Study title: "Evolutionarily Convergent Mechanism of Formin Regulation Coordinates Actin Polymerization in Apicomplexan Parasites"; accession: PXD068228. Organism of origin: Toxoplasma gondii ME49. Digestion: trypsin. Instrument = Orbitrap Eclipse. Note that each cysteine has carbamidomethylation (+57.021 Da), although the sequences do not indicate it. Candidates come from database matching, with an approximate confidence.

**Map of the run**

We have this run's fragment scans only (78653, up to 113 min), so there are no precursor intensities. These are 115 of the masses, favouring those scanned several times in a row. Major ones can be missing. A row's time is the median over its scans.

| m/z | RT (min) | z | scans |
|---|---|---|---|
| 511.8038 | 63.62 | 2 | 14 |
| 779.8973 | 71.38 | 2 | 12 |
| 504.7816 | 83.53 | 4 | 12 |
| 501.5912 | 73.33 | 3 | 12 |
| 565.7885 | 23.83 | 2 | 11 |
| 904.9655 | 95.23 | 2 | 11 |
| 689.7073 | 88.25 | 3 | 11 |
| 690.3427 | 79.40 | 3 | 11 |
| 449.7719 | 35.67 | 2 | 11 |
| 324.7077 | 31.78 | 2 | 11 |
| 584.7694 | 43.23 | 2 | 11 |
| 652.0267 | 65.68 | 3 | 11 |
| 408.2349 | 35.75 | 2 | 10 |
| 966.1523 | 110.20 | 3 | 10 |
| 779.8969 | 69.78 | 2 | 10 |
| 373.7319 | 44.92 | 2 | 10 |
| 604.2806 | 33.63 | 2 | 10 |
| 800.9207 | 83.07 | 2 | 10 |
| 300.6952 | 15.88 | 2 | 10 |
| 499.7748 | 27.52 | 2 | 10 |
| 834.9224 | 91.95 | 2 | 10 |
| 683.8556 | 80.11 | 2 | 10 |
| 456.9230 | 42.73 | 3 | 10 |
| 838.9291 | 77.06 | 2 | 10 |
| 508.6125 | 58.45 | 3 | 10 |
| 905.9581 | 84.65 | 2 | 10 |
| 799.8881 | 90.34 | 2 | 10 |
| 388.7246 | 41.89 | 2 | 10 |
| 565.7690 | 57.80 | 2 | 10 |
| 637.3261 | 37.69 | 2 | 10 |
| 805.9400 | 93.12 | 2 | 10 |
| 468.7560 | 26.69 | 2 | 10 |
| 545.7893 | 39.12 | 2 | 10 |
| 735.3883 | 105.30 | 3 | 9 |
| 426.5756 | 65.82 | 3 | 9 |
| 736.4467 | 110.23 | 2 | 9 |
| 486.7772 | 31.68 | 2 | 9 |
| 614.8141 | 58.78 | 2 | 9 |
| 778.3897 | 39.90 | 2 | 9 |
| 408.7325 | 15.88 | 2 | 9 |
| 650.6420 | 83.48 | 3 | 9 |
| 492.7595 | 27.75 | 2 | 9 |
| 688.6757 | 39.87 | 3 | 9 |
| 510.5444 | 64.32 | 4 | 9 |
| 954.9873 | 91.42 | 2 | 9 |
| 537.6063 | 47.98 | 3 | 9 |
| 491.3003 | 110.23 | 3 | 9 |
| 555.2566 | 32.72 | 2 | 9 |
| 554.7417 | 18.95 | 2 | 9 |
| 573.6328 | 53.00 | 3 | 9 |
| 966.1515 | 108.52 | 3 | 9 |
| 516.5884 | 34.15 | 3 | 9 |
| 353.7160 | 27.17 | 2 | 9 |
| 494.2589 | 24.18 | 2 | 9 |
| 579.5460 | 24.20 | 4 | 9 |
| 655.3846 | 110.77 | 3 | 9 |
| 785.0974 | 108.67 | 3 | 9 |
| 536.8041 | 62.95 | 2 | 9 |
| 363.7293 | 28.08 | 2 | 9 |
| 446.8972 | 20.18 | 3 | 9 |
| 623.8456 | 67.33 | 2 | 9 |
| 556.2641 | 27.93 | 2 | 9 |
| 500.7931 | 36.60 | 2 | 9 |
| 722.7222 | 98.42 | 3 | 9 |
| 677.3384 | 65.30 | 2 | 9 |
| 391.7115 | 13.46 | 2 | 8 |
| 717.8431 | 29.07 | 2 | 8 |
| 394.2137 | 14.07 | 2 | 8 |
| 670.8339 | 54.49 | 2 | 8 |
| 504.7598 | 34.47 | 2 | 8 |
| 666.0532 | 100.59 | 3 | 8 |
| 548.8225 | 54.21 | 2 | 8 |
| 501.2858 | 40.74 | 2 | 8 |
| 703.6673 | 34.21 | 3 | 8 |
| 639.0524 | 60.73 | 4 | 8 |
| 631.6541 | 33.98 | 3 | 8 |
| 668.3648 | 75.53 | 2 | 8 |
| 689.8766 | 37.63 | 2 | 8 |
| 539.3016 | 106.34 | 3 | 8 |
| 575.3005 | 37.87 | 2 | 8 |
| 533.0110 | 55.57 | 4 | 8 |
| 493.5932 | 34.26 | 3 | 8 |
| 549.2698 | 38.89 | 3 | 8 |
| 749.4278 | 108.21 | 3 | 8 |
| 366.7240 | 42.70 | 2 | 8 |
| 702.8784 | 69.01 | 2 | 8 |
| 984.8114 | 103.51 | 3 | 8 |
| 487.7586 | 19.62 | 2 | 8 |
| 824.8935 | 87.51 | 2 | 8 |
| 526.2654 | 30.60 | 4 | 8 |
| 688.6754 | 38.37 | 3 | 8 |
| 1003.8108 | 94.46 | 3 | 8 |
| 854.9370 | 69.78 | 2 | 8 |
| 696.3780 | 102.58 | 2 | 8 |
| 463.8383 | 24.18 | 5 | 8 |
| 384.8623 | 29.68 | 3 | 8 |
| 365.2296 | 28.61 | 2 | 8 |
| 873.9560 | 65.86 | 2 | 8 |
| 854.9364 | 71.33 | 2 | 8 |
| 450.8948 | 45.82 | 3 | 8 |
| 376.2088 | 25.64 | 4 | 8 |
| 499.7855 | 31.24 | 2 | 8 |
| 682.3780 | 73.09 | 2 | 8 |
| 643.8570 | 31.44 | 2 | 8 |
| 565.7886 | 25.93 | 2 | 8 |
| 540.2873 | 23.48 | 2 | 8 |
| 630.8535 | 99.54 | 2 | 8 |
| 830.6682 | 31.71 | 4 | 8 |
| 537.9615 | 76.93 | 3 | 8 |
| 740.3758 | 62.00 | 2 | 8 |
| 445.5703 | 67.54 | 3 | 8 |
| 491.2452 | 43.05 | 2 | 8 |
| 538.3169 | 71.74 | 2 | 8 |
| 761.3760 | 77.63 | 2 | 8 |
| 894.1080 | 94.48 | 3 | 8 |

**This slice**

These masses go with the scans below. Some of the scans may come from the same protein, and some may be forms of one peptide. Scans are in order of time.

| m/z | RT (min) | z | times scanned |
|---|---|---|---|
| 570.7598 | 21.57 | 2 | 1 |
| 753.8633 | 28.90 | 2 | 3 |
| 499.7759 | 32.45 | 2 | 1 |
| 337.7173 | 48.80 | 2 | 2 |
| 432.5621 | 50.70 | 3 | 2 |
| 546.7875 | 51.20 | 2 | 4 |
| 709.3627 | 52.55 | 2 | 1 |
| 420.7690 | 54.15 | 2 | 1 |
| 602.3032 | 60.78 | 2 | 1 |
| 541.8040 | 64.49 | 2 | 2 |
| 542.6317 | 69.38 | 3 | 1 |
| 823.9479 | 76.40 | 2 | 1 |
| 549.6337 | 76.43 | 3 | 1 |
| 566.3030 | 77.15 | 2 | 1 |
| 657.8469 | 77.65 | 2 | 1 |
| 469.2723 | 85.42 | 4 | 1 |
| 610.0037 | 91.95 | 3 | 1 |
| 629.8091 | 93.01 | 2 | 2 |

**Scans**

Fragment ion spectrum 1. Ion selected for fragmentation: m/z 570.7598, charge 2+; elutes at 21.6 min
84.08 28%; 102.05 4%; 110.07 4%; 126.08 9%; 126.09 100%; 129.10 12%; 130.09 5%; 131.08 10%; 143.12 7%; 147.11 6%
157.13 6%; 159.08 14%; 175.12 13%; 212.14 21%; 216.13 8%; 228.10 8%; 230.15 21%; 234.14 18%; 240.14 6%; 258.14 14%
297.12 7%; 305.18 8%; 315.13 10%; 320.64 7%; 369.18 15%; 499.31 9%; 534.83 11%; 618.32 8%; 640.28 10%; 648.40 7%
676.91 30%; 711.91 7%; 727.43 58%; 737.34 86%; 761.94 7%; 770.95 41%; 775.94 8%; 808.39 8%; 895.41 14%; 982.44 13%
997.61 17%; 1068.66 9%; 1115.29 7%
Best hit: SASSAPSFACR
Probability: 0.99
From: Uncharacterized protein (TGME49_267650, S8EYV4)
Peak labels: a2 131.08, b2 159.08, y1 175.12, b3-H2O 228.10, b4-H2O 315.13, y5++ 320.64, y6++ 369.18, y5 640.28, y6 737.34, y7 808.39, y8 895.41, y9 982.44

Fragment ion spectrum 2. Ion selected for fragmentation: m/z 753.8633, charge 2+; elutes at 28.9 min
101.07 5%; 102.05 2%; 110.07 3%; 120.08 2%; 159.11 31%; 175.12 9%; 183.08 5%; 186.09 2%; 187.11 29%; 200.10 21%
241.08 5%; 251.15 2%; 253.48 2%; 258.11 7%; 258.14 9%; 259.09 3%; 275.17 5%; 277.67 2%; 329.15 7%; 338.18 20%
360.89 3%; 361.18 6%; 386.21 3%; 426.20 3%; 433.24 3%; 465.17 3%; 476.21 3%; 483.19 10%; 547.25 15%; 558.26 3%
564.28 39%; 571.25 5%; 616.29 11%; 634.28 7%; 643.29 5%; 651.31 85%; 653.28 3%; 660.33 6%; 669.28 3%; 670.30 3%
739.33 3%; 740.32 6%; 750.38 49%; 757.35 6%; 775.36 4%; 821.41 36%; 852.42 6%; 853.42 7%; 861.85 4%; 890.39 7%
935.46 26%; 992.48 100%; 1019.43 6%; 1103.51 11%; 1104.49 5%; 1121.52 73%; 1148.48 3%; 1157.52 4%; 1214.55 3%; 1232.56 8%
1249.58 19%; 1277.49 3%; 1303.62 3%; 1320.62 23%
Best hit: SVAQEGNAVSPEYR
Probability: 0.99
From: Transmembrane protein (TGME49_272460, S8F501)
Peak labels: immonium Q 101.07, immonium E 102.05, a2 159.11, y1 175.12, internal-NA 186.09, b2 187.11, internal-AQ 200.10, internal-QE 258.11, b3 258.14, internal-AQE 329.15, y2 338.18, b4 386.21, y4-NH3 547.25, y4 564.28, y11-H2O++ 616.29, y5-NH3 634.28, y5 651.31, b7-NH3 669.28, b8-NH3 740.32, y6 750.38, b8 757.35, y7 821.41, y8 935.46, y9 992.48, y10-H2O 1103.51, y10-NH3 1104.49, y10 1121.52, y11-NH3 1232.56, y11 1249.58, y12 1320.62
Likely co-fragmented peptide: HLKTEDEEEEEDDLADGER [z=3] - b2 251.15, y3 361.18, y4 476.21, y6 660.33, y7 775.36, y8 890.39, y9 1019.43, y10 1148.48

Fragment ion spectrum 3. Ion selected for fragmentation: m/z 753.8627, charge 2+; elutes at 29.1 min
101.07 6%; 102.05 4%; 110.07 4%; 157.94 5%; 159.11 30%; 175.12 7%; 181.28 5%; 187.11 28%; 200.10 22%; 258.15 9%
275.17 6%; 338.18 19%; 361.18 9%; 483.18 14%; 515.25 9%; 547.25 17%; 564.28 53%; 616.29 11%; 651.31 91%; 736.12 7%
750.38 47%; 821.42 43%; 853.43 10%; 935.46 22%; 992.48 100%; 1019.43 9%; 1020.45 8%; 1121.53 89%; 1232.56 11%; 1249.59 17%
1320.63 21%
Same precursor as scan 2 and at about the same time. The peaks in common include that scan's y5, y6, y7, y8, y9, y10, y11 and y12.
Best hit: SVAQEGNAVSPEYR
Probability: 0.99
From: Transmembrane protein (TGME49_272460, S8F501)
Peak labels: immonium Q 101.07, immonium E 102.05, a2 159.11, y1 175.12, b2 187.11, internal-AQ 200.10, b3 258.15, y2 338.18, b5 515.25, y4-NH3 547.25, y4 564.28, y11-H2O++ 616.29, y5 651.31, y6 750.38, y7 821.42, y8 935.46, y9 992.48, y10 1121.53, y11-NH3 1232.56, y11 1249.59, y12 1320.63

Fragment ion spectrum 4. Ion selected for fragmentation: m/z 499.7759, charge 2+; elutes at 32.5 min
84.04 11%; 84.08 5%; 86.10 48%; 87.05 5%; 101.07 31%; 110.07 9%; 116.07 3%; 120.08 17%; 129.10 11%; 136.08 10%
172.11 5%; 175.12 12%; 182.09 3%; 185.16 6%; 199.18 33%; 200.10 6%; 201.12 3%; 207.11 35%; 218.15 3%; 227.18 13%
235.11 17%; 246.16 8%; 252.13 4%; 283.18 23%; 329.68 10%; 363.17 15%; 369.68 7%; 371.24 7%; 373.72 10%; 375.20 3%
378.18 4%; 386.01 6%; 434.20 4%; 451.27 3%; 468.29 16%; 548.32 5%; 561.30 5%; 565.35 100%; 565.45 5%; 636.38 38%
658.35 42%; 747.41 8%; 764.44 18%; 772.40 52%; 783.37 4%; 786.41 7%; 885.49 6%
Best hit: SFQAPPPVR
Probability: 0.99
From: Transmembrane protein (TGME49_272460, S8F501)
Peak labels: immonium Q-NH3 84.04, immonium Q 101.07, immonium F 120.08, internal-QA-CO 172.11, y1 175.12, internal-QA 200.10, a2 207.11, b2 235.11, y5++ 283.18, b3 363.17, y3 371.24, y4-NH3 451.27, y4 468.29, y5-NH3 548.32, y5 565.35, y6 636.38, y7-NH3 747.41, y7 764.44
Likely co-fragmented peptide: LINPSVEAR [z=2] - b2 227.18, y2 246.16, y3 375.20, y5 561.30, y6 658.35, y7 772.40

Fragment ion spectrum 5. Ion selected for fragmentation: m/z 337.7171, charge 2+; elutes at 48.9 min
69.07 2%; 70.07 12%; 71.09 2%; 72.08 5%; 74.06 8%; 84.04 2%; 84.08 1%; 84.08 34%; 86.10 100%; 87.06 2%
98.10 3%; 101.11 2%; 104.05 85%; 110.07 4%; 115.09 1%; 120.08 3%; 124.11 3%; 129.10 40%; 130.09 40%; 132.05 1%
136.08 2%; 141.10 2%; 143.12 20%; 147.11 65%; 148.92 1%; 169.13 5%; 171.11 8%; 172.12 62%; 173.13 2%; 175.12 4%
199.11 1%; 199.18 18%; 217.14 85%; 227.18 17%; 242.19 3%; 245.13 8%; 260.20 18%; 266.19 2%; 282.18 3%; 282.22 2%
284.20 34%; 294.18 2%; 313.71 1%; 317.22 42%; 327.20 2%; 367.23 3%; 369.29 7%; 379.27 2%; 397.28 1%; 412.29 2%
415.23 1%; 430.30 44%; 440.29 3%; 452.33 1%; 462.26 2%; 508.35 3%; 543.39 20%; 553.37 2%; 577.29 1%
Best hit: not identified

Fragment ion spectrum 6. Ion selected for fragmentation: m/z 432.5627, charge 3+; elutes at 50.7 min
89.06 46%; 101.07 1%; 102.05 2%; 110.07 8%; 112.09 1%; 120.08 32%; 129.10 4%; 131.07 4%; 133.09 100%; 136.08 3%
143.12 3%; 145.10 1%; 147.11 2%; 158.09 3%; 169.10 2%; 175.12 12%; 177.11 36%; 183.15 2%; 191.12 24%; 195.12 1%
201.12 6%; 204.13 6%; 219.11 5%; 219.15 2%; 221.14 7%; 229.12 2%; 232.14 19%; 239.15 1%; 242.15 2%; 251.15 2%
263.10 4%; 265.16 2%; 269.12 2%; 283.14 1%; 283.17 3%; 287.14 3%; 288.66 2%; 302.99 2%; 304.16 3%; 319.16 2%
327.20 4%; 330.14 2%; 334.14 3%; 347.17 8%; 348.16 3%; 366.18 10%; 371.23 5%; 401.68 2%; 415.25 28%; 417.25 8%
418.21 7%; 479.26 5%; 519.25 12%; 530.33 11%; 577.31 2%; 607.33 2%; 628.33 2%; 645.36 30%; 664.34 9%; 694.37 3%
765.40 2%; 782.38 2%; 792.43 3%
Best hit: DLHLQGLTADGR
Probability: 0.99
From: Uncharacterized protein (TGME49_267650, S8EYV4)
Peak labels: immonium Q 101.07, immonium H 110.07, immonium R-NH3 112.09, y1-NH3 158.09, y1 175.12, a2 201.12, b2 229.12, y2 232.14, b5++ 304.16, y3-NH3 330.14, y3 347.17, b3-H2O 348.16, b3 366.18, y4 418.21, b4 479.26, y5 519.25, b5 607.33, b6 664.34

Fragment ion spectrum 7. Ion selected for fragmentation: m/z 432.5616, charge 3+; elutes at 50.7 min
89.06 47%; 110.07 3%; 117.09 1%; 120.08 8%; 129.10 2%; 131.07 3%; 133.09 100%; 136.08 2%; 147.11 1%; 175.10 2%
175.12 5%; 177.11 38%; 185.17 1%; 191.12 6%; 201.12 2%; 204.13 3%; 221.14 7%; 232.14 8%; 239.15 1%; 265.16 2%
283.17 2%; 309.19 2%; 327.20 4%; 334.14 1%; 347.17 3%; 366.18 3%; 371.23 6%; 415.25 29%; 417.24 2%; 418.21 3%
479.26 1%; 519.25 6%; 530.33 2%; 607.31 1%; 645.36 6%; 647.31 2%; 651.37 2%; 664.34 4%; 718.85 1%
The same precursor as scan 6 and at about the same time. Recurring here: that scan's b4, b5, b6, y1, y2, y3, y4 and y5.
Best hit: DLHLQGLTADGR
Probability: 0.90
From: Uncharacterized protein (TGME49_267650, S8EYV4)
Peak labels: immonium H 110.07, y1 175.12, a2 201.12, y2 232.14, y3 347.17, b3 366.18, y4 418.21, b4 479.26, y5 519.25, b5 607.31, b6-NH3 647.31, b6 664.34

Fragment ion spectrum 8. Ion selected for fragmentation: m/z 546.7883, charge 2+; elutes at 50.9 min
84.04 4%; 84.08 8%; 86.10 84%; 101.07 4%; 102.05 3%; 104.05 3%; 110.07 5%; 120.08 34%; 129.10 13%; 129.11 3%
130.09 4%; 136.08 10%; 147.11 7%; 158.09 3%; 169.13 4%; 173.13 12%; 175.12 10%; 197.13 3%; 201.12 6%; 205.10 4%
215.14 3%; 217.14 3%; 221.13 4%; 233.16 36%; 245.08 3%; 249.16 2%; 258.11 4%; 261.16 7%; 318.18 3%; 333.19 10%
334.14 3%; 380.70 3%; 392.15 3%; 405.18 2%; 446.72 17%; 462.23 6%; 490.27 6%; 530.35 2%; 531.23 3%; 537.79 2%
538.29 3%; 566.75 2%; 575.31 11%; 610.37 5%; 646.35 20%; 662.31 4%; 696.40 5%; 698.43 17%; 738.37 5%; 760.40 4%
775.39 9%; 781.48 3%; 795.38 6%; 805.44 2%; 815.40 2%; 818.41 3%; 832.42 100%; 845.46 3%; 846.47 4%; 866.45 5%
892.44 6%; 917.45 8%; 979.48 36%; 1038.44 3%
Best hit: IFGEALEGTR
Probability: 0.99
From: Uncharacterized protein (TGME49_267650, S8EYV4)
Peak labels: immonium E-H2O 84.04, immonium L/I 86.10, immonium E 102.05, immonium F 120.08, immonium R 129.11, y1-NH3 158.09, y1 175.12, internal-FG 205.10, a2 233.16, internal-GEA 258.11, b2 261.16, b3 318.18, y3 333.19, internal-FGE 334.14, internal-FGEA 405.18, y4 462.23, p-H2O++ 537.79, p-H2O++ 13C 538.29, y5 575.31, y6 646.35, y7 775.39, y8 832.42, y9 979.48

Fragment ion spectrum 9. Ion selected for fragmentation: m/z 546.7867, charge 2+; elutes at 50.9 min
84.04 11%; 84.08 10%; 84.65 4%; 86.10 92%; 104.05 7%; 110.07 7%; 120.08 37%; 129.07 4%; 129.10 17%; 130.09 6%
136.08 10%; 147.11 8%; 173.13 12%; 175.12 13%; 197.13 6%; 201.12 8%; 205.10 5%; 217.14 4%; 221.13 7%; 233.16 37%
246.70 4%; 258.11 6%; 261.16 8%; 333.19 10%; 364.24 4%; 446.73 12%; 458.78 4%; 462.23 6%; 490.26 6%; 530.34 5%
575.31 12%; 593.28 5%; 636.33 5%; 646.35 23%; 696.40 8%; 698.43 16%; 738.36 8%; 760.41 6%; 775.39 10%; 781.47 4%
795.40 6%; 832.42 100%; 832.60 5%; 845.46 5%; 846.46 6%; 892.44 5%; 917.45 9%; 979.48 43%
Same precursor as scan 8 and at about the same time. Shared peaks include scan 8's y1, y3, y4, y5, y6, y7, y8 and y9.
Best hit: IFGEALEGTR
Probability: 0.99
From: Uncharacterized protein (TGME49_267650, S8EYV4)
Peak labels: immonium E-H2O 84.04, immonium L/I 86.10, immonium F 120.08, y1 175.12, internal-FG 205.10, a2 233.16, internal-GEA 258.11, b2 261.16, y3 333.19, y4 462.23, y5 575.31, y6 646.35, y7 775.39, y8 832.42, y9 979.48

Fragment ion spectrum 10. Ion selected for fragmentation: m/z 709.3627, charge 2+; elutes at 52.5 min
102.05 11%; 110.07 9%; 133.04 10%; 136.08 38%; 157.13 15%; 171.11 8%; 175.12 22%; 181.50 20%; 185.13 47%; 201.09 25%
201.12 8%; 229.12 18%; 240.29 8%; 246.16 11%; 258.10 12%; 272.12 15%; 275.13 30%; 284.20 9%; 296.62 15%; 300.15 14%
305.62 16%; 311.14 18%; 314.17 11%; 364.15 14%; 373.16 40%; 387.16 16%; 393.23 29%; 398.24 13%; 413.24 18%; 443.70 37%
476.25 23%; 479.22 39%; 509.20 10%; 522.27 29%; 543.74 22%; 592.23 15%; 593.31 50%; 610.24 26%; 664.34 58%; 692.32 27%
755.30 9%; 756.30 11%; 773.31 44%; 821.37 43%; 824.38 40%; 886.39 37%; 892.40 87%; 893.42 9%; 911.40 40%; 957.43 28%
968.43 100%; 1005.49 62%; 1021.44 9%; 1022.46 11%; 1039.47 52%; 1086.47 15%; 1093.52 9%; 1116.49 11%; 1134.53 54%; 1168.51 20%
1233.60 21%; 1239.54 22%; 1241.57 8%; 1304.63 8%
Best hit: IAVELAETDATER
Probability: 0.99
From: Transmembrane protein (TGME49_272460, S8F501)
Peak labels: immonium E 102.05, a2 157.13, y1 175.12, b2 185.13, b3 284.20, internal-AVE 300.15, internal-ELA 314.17, b4 413.24, y4 476.25, y6 692.32, y7 821.37, y8 892.40, y9 1005.49, y10 1134.53, y11 1233.60, y12 1304.63
Likely co-fragmented peptide: HHSM(+15.99)TYLAEAGSCAAEFAR [z=3] - y2 246.16, b2 275.13, y3 393.23, y4 522.27, y5 593.31, b5 610.24, y6 664.34, b6 773.31, y7 824.38, b7 886.39, y8 911.40, b8 957.43, y9 968.43, y10 1039.47, b9 1086.47, y11 1168.51, y12 1239.54

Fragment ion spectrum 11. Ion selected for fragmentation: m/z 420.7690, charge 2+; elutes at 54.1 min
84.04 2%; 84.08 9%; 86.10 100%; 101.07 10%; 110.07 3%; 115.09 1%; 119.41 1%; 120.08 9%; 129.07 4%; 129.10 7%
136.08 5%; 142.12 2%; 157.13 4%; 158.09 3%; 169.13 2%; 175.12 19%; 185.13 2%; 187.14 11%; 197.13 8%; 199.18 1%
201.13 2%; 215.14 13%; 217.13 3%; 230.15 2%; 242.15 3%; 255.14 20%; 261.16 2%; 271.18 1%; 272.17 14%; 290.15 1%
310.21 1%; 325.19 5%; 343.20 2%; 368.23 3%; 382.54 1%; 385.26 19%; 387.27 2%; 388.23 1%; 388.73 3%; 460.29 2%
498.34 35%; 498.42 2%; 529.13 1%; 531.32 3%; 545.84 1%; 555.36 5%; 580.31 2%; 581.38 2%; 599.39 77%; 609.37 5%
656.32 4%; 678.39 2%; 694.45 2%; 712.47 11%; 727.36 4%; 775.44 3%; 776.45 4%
Best hit: GAITLLPR
Probability: 0.99
From: Uncharacterized protein (TGME49_267650, S8EYV4)
Peak labels: immonium L/I 86.10, a2 101.07, b2 129.07, internal-AI-CO 157.13, y1-NH3 158.09, y1 175.12, internal-AI 185.13, internal-IT-CO 187.14, internal-IT-H2O 197.13, internal-IT 215.14, b3 242.15, y2-NH3 255.14, y2 272.17, b4-H2O 325.19, b4 343.20, y3-NH3 368.23, y3 385.26, y4 498.34, y5-H2O 581.38, y5 599.39, y6 712.47

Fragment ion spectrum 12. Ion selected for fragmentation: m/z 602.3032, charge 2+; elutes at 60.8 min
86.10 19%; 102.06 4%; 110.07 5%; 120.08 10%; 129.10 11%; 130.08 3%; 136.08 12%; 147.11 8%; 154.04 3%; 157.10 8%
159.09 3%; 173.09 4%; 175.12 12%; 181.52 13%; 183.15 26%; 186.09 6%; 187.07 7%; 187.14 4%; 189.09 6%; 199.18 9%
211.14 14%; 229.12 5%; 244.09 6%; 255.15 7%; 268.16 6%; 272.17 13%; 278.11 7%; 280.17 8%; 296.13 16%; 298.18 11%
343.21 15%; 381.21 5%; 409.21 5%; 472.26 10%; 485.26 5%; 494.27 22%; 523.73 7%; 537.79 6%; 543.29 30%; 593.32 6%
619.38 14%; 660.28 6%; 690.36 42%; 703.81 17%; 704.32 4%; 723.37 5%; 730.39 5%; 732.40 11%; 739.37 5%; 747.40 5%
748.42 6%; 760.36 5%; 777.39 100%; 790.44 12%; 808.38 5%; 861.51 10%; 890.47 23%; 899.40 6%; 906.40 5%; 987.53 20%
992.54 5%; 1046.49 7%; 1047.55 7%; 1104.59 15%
Best hit: ESPLSFAEAPR
Probability: 0.99
From: Uncharacterized protein (TGME49_267650, S8EYV4)
Peak labels: immonium L/I 86.10, a1 102.06, immonium F 120.08, y1 175.12, internal-PL-CO 183.15, a2 189.09, internal-PL 211.14, y2-NH3 255.15, y2 272.17, internal-SPL-H2O 280.17, b3-H2O 296.13, internal-SPL 298.18, y3 343.21, b4-H2O 409.21, y4 472.26, y9-H2O++ 485.26, y9++ 494.27, y10++ 537.79, y5 543.29, y6 690.36, y7-NH3 760.36, y7 777.39, y8 890.47, y9 987.53

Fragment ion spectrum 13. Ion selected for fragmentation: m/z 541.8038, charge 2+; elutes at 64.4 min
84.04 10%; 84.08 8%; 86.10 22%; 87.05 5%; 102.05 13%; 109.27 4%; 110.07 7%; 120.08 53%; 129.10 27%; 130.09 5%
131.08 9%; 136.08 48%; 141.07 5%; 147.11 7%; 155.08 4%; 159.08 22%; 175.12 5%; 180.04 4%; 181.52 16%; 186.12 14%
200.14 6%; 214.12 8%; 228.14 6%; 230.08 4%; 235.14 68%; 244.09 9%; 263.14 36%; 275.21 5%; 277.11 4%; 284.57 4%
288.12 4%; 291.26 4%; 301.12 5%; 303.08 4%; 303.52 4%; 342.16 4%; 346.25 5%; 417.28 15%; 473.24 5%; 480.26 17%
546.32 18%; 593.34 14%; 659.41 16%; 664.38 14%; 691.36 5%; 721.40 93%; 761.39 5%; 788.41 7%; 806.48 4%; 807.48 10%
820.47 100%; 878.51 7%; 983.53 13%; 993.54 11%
Best hit: VYVGALGTFR
Probability: 0.99
From: Transmembrane protein (TGME49_272460, S8F501)
Peak labels: immonium L/I 86.10, immonium F 120.08, internal-GT-CO 131.08, immonium Y 136.08, internal-GT-H2O 141.07, internal-GT 159.08, y1 175.12, internal-VGA 228.14, a2 235.14, b2 263.14, y4 480.26, y5 593.34, y6 664.38, y7 721.40, y8 820.47, y9 983.53

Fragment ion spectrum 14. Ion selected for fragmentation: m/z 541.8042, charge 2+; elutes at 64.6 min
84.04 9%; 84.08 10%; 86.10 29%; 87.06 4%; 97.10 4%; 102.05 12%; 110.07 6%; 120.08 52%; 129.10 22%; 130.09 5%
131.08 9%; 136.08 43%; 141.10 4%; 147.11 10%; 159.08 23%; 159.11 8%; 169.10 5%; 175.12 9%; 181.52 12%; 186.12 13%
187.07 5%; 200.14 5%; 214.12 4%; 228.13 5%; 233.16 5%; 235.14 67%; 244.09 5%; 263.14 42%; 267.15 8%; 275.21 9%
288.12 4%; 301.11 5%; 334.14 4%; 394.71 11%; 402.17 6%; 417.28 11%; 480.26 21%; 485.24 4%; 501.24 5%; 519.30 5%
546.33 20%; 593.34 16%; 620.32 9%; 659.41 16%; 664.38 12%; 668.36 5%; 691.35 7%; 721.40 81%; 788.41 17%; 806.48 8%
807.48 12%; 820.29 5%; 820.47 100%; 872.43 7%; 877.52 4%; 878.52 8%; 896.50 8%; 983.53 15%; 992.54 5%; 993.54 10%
The same precursor as scan 13 and at about the same time. Shared peaks include scan 13's b2, y1, y4, y5, y6, y7, y8 and y9.
Best hit: VYVGALGTFR
Probability: 0.99
From: Transmembrane protein (TGME49_272460, S8F501)
Peak labels: immonium L/I 86.10, immonium F 120.08, internal-GT-CO 131.08, immonium Y 136.08, internal-GT 159.08, y1 175.12, internal-VGA 228.13, a2 235.14, b2 263.14, y4 480.26, y5 593.34, y6 664.38, y7 721.40, y8 820.47, y9 983.53

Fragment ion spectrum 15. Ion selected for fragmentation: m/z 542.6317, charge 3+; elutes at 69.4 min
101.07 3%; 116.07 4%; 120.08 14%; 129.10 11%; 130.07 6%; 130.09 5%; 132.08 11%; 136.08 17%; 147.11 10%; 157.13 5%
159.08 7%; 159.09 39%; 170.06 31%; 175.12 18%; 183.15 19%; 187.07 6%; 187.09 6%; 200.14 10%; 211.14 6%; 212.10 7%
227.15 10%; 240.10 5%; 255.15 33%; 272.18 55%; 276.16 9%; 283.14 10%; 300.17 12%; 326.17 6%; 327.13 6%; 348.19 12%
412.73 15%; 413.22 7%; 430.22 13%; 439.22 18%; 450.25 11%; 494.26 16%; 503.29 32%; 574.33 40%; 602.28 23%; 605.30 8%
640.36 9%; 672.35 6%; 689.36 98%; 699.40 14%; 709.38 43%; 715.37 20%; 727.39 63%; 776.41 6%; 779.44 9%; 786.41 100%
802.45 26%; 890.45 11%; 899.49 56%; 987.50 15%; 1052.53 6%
Best hit: SWRPLSPLDASQIR
Probability: 0.99
From: Uncharacterized protein (TGME49_267650, S8EYV4)
Peak labels: immonium Q 101.07, internal-AS 159.08, immonium W 159.09, y1 175.12, internal-PL-CO 183.15, internal-DA 187.07, internal-PL 211.14, internal-PLD 326.17, b7++ 412.73, b3 430.22, y8++ 450.25, y4 503.29, y5 574.33, b5 640.36, y6 689.36, a6 699.40, b6-H2O 709.38, b6 727.39, y7 802.45, y8 899.49
Likely co-fragmented peptide: WLAIYYEK [z=2] - y1 147.11, y2 276.16, b2 300.17, y3 439.22, y4 602.28, y5 715.37, y6 786.41

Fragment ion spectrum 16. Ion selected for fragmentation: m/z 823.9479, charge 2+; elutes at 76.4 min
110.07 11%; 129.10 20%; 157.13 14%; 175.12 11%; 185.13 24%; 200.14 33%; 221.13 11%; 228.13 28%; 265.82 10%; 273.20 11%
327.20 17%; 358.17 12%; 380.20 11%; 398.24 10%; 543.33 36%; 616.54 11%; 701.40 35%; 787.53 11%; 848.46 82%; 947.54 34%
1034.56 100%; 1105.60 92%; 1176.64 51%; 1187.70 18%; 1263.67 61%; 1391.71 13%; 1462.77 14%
Best hit: AIAQSAASVFSAPASLR
Probability: 0.99
From: Uncharacterized protein (TGME49_267650, S8EYV4)
Peak labels: a2 157.13, y1 175.12, b2 185.13, internal-AQSA 358.17, y5 543.33, y7 701.40, y8 848.46, y9 947.54, y10 1034.56, y11 1105.60, y12 1176.64, y13 1263.67, y15 1462.77

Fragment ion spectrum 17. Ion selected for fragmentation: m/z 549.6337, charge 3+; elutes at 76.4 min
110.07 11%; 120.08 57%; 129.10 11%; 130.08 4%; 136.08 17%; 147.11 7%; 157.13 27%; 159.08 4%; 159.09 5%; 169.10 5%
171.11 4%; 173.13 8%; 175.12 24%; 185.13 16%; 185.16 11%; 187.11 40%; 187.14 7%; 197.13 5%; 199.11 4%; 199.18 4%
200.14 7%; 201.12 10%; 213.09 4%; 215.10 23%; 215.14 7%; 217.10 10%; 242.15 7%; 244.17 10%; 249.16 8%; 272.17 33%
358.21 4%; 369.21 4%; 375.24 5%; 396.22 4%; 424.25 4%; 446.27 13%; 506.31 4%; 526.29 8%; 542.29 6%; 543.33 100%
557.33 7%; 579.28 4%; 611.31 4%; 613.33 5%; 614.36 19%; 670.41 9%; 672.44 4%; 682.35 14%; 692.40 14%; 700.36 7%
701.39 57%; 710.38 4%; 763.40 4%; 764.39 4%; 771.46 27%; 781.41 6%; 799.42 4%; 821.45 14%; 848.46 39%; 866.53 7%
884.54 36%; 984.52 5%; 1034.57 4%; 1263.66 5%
The same neutral mass as scan 16, at another charge and at about the same time. Recurring here: that scan's b2, y1, y5, y7, y8, y10 and y13.
Best hit: AIAQSAASVFSAPASLR
Probability: 0.99
From: Uncharacterized protein (TGME49_267650, S8EYV4)
Peak labels: immonium F 120.08, a2 157.13, internal-SA 159.08, internal-AP 169.10, internal-SL-CO 173.13, y1 175.12, b2 185.13, internal-SV 187.11, internal-SL 201.12, y5++ 272.17, y3-NH3 358.21, internal-PASL 369.21, y3 375.24, y4 446.27, y5-NH3 526.29, b6 542.29, y5 543.33, b7 613.33, y6 614.36, b8-H2O 682.35, b8 700.36, y7 701.39, b9-H2O 781.41, b9 799.42, y8 848.46, y10 1034.57, y13 1263.66

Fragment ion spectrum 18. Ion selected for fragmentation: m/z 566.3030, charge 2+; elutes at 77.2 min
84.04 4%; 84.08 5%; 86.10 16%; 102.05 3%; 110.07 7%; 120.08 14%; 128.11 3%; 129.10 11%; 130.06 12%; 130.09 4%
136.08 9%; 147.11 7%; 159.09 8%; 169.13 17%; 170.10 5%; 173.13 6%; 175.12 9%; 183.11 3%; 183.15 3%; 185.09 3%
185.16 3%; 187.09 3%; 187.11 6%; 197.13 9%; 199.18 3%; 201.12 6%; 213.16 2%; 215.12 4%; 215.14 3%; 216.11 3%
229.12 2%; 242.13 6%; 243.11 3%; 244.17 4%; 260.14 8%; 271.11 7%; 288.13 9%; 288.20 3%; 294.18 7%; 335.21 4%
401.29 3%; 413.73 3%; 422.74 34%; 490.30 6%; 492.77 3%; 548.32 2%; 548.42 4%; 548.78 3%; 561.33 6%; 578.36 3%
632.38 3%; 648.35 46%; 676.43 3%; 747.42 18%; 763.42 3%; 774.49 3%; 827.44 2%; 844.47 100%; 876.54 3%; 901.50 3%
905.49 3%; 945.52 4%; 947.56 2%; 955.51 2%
Best hit: WTPVSCLLR
Probability: 0.99
From: Uncharacterized protein (TGME49_267650, S8EYV4)
Peak labels: immonium L/I 86.10, immonium W 159.09, internal-PV-CO 169.13, y1 175.12, internal-VS 187.11, internal-PV 197.13, a2 260.14, b2 288.13, y2 288.20, y3 401.29, y7-H2O++ 413.73, y7++ 422.74, y5 648.35, y6 747.42, y7-NH3 827.44, y7 844.47, y8 945.52

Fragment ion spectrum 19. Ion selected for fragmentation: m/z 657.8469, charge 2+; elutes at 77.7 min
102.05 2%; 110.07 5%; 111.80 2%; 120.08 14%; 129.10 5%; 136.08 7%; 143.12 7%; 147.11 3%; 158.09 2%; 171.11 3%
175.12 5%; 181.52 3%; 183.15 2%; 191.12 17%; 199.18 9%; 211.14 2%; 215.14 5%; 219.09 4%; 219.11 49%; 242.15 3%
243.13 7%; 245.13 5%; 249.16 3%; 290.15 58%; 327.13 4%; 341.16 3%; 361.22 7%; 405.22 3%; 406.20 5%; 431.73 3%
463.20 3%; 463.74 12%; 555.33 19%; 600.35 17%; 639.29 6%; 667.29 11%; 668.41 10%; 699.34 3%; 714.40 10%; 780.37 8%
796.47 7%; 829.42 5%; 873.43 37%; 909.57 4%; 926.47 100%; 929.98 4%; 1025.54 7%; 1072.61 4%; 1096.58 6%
Best hit: AFAVPDNPGWIK
Probability: 0.99
From: Uncharacterized protein (TGME49_267650, S8EYV4)
Peak labels: immonium F 120.08, y1-H2O 129.10, internal-AV-CO 143.12, y1 147.11, internal-AV 171.11, a2 191.12, b2 219.11, b3 290.15, internal-PDN 327.13, internal-PGW 341.16, y8++ 463.74, y5 600.35, internal-PDNPGW 667.29, y6 714.40, y7 829.42, y8 926.47, y9 1025.54, y10 1096.58

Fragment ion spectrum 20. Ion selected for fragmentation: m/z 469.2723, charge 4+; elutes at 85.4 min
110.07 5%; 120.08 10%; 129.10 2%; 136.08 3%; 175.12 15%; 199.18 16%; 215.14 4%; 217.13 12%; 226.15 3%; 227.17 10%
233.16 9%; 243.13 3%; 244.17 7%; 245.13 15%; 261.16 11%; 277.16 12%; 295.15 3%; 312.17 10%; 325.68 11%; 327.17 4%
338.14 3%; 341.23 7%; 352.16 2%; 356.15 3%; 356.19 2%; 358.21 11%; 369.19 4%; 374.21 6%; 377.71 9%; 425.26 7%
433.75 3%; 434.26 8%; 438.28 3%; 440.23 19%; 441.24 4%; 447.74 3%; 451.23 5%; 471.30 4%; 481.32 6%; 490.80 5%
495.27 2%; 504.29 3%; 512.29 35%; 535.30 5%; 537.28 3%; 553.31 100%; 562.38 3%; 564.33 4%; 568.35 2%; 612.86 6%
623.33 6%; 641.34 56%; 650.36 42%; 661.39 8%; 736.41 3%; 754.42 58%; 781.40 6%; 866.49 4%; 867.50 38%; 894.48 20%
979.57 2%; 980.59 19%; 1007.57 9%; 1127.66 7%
Best hit: LARPDPPFLLLESLHR
Probability: 0.99
From: Uncharacterized protein (TGME49_267650, S8EYV4)
Peak labels: immonium H 110.07, immonium F 120.08, y1 175.12, internal-LL-CO 199.18, internal-LE-CO 215.14, internal-PF-CO 217.13, internal-LL 227.17, internal-FL-CO 233.16, internal-LE 243.13, internal-PF 245.13, internal-FL 261.16, b5++ 277.16, y2-NH3 295.15, y2 312.17, b6++ 325.68, b3 341.23, internal-PFL 358.21, internal-RPD 369.19, b7++ 374.21, y6++ 377.71, y3 425.26, y7++ 434.26, b4 438.28, internal-ARPD 440.23, b8++ 447.74, internal-PFLL 471.30, y8++ 490.80, y4-NH3 495.27, b9++ 504.29, y4 512.29, b5-H2O 535.30, b5 553.31, y9++ 564.33, internal-PPFLL 568.35, y10++ 612.86, y5-H2O 623.33, y5 641.34, b6 650.36, y11++ 661.39, y6-H2O 736.41, y6 754.42, a8 866.49, y7 867.50, b8 894.48, a9 979.57, y8 980.59, b9 1007.57, y9 1127.66

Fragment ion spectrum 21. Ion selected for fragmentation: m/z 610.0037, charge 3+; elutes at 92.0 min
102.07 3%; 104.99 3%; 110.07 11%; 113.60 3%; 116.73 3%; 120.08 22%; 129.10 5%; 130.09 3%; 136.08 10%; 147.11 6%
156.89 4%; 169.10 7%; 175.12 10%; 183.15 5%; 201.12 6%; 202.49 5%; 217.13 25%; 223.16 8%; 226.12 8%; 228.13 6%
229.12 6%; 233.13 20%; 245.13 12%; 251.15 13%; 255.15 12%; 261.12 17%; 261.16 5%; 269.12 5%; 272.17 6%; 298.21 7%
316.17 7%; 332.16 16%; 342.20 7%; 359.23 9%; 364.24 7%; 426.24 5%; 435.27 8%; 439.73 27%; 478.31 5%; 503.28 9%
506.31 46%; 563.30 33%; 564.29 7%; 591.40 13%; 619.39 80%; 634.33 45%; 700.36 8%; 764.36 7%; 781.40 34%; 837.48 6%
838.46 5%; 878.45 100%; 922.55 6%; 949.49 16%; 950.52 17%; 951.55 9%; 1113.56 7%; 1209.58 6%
Best hit: HLLAAIPYAPFAGSFPR
Probability: 0.99
From: Uncharacterized protein (TGME49_267650, S8EYV4)
Peak labels: immonium H 110.07, immonium F 120.08, immonium Y 136.08, internal-AP 169.10, y1 175.12, a2 223.16, internal-PY-CO 233.13, y4-NH3++ 245.13, b2 251.15, y2-NH3 255.15, internal-PY 261.12, y2 272.17, internal-LLA 298.21, internal-APF 316.17, internal-PYA 332.16, b3 364.24, b4 435.27, y8++ 439.73, a5 478.31, b5 506.31, y5 563.30, b6 619.39, y6 634.33, y7 781.40, y8 878.45, y9 949.49

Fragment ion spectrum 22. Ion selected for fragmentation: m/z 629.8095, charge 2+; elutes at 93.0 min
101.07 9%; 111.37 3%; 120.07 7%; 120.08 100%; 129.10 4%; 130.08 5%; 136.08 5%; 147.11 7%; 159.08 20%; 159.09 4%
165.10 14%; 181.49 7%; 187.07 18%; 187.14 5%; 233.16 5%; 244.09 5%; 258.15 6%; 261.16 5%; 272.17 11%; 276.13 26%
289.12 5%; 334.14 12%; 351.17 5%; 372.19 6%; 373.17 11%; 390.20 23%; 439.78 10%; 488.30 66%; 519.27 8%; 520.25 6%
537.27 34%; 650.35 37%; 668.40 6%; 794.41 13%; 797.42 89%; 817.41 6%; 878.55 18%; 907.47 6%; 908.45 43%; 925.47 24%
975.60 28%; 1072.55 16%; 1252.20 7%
Best hit: DAFQFLFNEK
Probability: 0.99
From: Uncharacterized protein (TGME49_267650, S8EYV4)
Peak labels: immonium Q 101.07, immonium F 120.08, y1-H2O 129.10, y1-NH3 130.08, y1 147.11, a2 159.08, b2 187.07, internal-FL-CO 233.16, internal-NE 244.09, y2-H2O 258.15, internal-FL 261.16, internal-FQ 276.13, b3 334.14, y3-H2O 372.19, y3-NH3 373.17, y3 390.20, y4 537.27, y5 650.35, y6 797.42, y7-H2O 907.47, y7-NH3 908.45, y7 925.47, y8 1072.55

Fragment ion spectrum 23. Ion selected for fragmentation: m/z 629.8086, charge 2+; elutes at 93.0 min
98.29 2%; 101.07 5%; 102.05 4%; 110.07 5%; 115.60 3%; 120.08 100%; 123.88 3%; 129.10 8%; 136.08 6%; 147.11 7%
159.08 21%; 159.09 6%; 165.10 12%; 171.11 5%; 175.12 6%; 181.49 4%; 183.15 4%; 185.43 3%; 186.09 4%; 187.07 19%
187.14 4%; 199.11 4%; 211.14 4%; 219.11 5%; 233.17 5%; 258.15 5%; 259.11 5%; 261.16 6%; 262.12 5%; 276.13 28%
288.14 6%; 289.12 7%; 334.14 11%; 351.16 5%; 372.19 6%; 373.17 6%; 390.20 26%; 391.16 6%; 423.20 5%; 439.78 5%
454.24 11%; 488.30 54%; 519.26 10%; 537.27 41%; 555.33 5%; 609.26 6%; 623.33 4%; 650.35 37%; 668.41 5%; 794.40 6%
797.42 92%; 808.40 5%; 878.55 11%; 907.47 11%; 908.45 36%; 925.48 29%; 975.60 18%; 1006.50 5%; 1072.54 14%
Same precursor as scan 22 and at about the same time. Shared peaks include scan 22's b3, y1, y3, y4, y5, y6, y7 and y8.
Best hit: DAFQFLFNEK
Probability: 0.99
From: Uncharacterized protein (TGME49_267650, S8EYV4)
Peak labels: immonium Q 101.07, immonium E 102.05, immonium F 120.08, y1-H2O 129.10, y1 147.11, a2 159.08, b2 187.07, internal-AF 219.11, internal-FL-CO 233.17, y2-H2O 258.15, internal-FL 261.16, internal-FN 262.12, internal-FQ 276.13, b3 334.14, y3-H2O 372.19, y3-NH3 373.17, y3 390.20, internal-FNE 391.16, internal-FQF 423.20, y7-H2O++ 454.24, y4-H2O 519.26, y4 537.27, b5 609.26, y5 650.35, y6 797.42, y7-H2O 907.47, y7-NH3 908.45, y7 925.48, y8 1072.54

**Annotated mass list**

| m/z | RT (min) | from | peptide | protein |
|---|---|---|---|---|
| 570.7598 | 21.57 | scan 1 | SASSAPSFACR | Uncharacterized protein (S8EYV4) |
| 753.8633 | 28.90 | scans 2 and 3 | SVAQEGNAVSPEYR | Transmembrane protein (S8F501) |
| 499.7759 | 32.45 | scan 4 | SFQAPPPVR | Transmembrane protein (S8F501) |
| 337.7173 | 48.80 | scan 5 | not assigned | - |
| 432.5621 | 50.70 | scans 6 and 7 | DLHLQGLTADGR | Uncharacterized protein (S8EYV4) |
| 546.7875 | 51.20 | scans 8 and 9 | IFGEALEGTR | Uncharacterized protein (S8EYV4) |
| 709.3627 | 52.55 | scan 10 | IAVELAETDATER | Transmembrane protein (S8F501) |
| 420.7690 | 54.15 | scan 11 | GAITLLPR | Uncharacterized protein (S8EYV4) |
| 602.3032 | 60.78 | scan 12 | ESPLSFAEAPR | Uncharacterized protein (S8EYV4) |
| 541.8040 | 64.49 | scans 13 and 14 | VYVGALGTFR | Transmembrane protein (S8F501) |
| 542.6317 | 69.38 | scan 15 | SWRPLSPLDASQIR | Uncharacterized protein (S8EYV4) |
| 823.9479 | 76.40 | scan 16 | AIAQSAASVFSAPASLR | Uncharacterized protein (S8EYV4) |
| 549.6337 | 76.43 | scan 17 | AIAQSAASVFSAPASLR | Uncharacterized protein (S8EYV4) |
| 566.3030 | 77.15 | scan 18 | WTPVSCLLR | Uncharacterized protein (S8EYV4) |
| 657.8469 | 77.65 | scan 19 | AFAVPDNPGWIK | Uncharacterized protein (S8EYV4) |
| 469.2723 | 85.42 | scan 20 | LARPDPPFLLLESLHR | Uncharacterized protein (S8EYV4) |
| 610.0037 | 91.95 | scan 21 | HLLAAIPYAPFAGSFPR | Uncharacterized protein (S8EYV4) |
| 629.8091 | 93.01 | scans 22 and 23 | DAFQFLFNEK | Uncharacterized protein (S8EYV4) |

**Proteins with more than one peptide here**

- Scans 1, 6, 7, 8, 9, 11, 12, 15, 16, 17, 18, 19, 20, 21, 22 and 23: 12 peptides of Uncharacterized protein (TGME49_267650, S8EYV4). These scans cover residues 193-217, 231-242, 505-520, 576-584, 755-771, 970-979, 1064-1074, 1160-1176, 1206-1215, 1245-1256 and 1513-1520 of its 3032 residues.
- Scans 2, 3, 4, 10, 13 and 14: 4 peptides of Transmembrane protein (TGME49_272460, S8F501). These scans cover residues 92-100, 103-116, 226-238 and 412-421 of its 516 residues.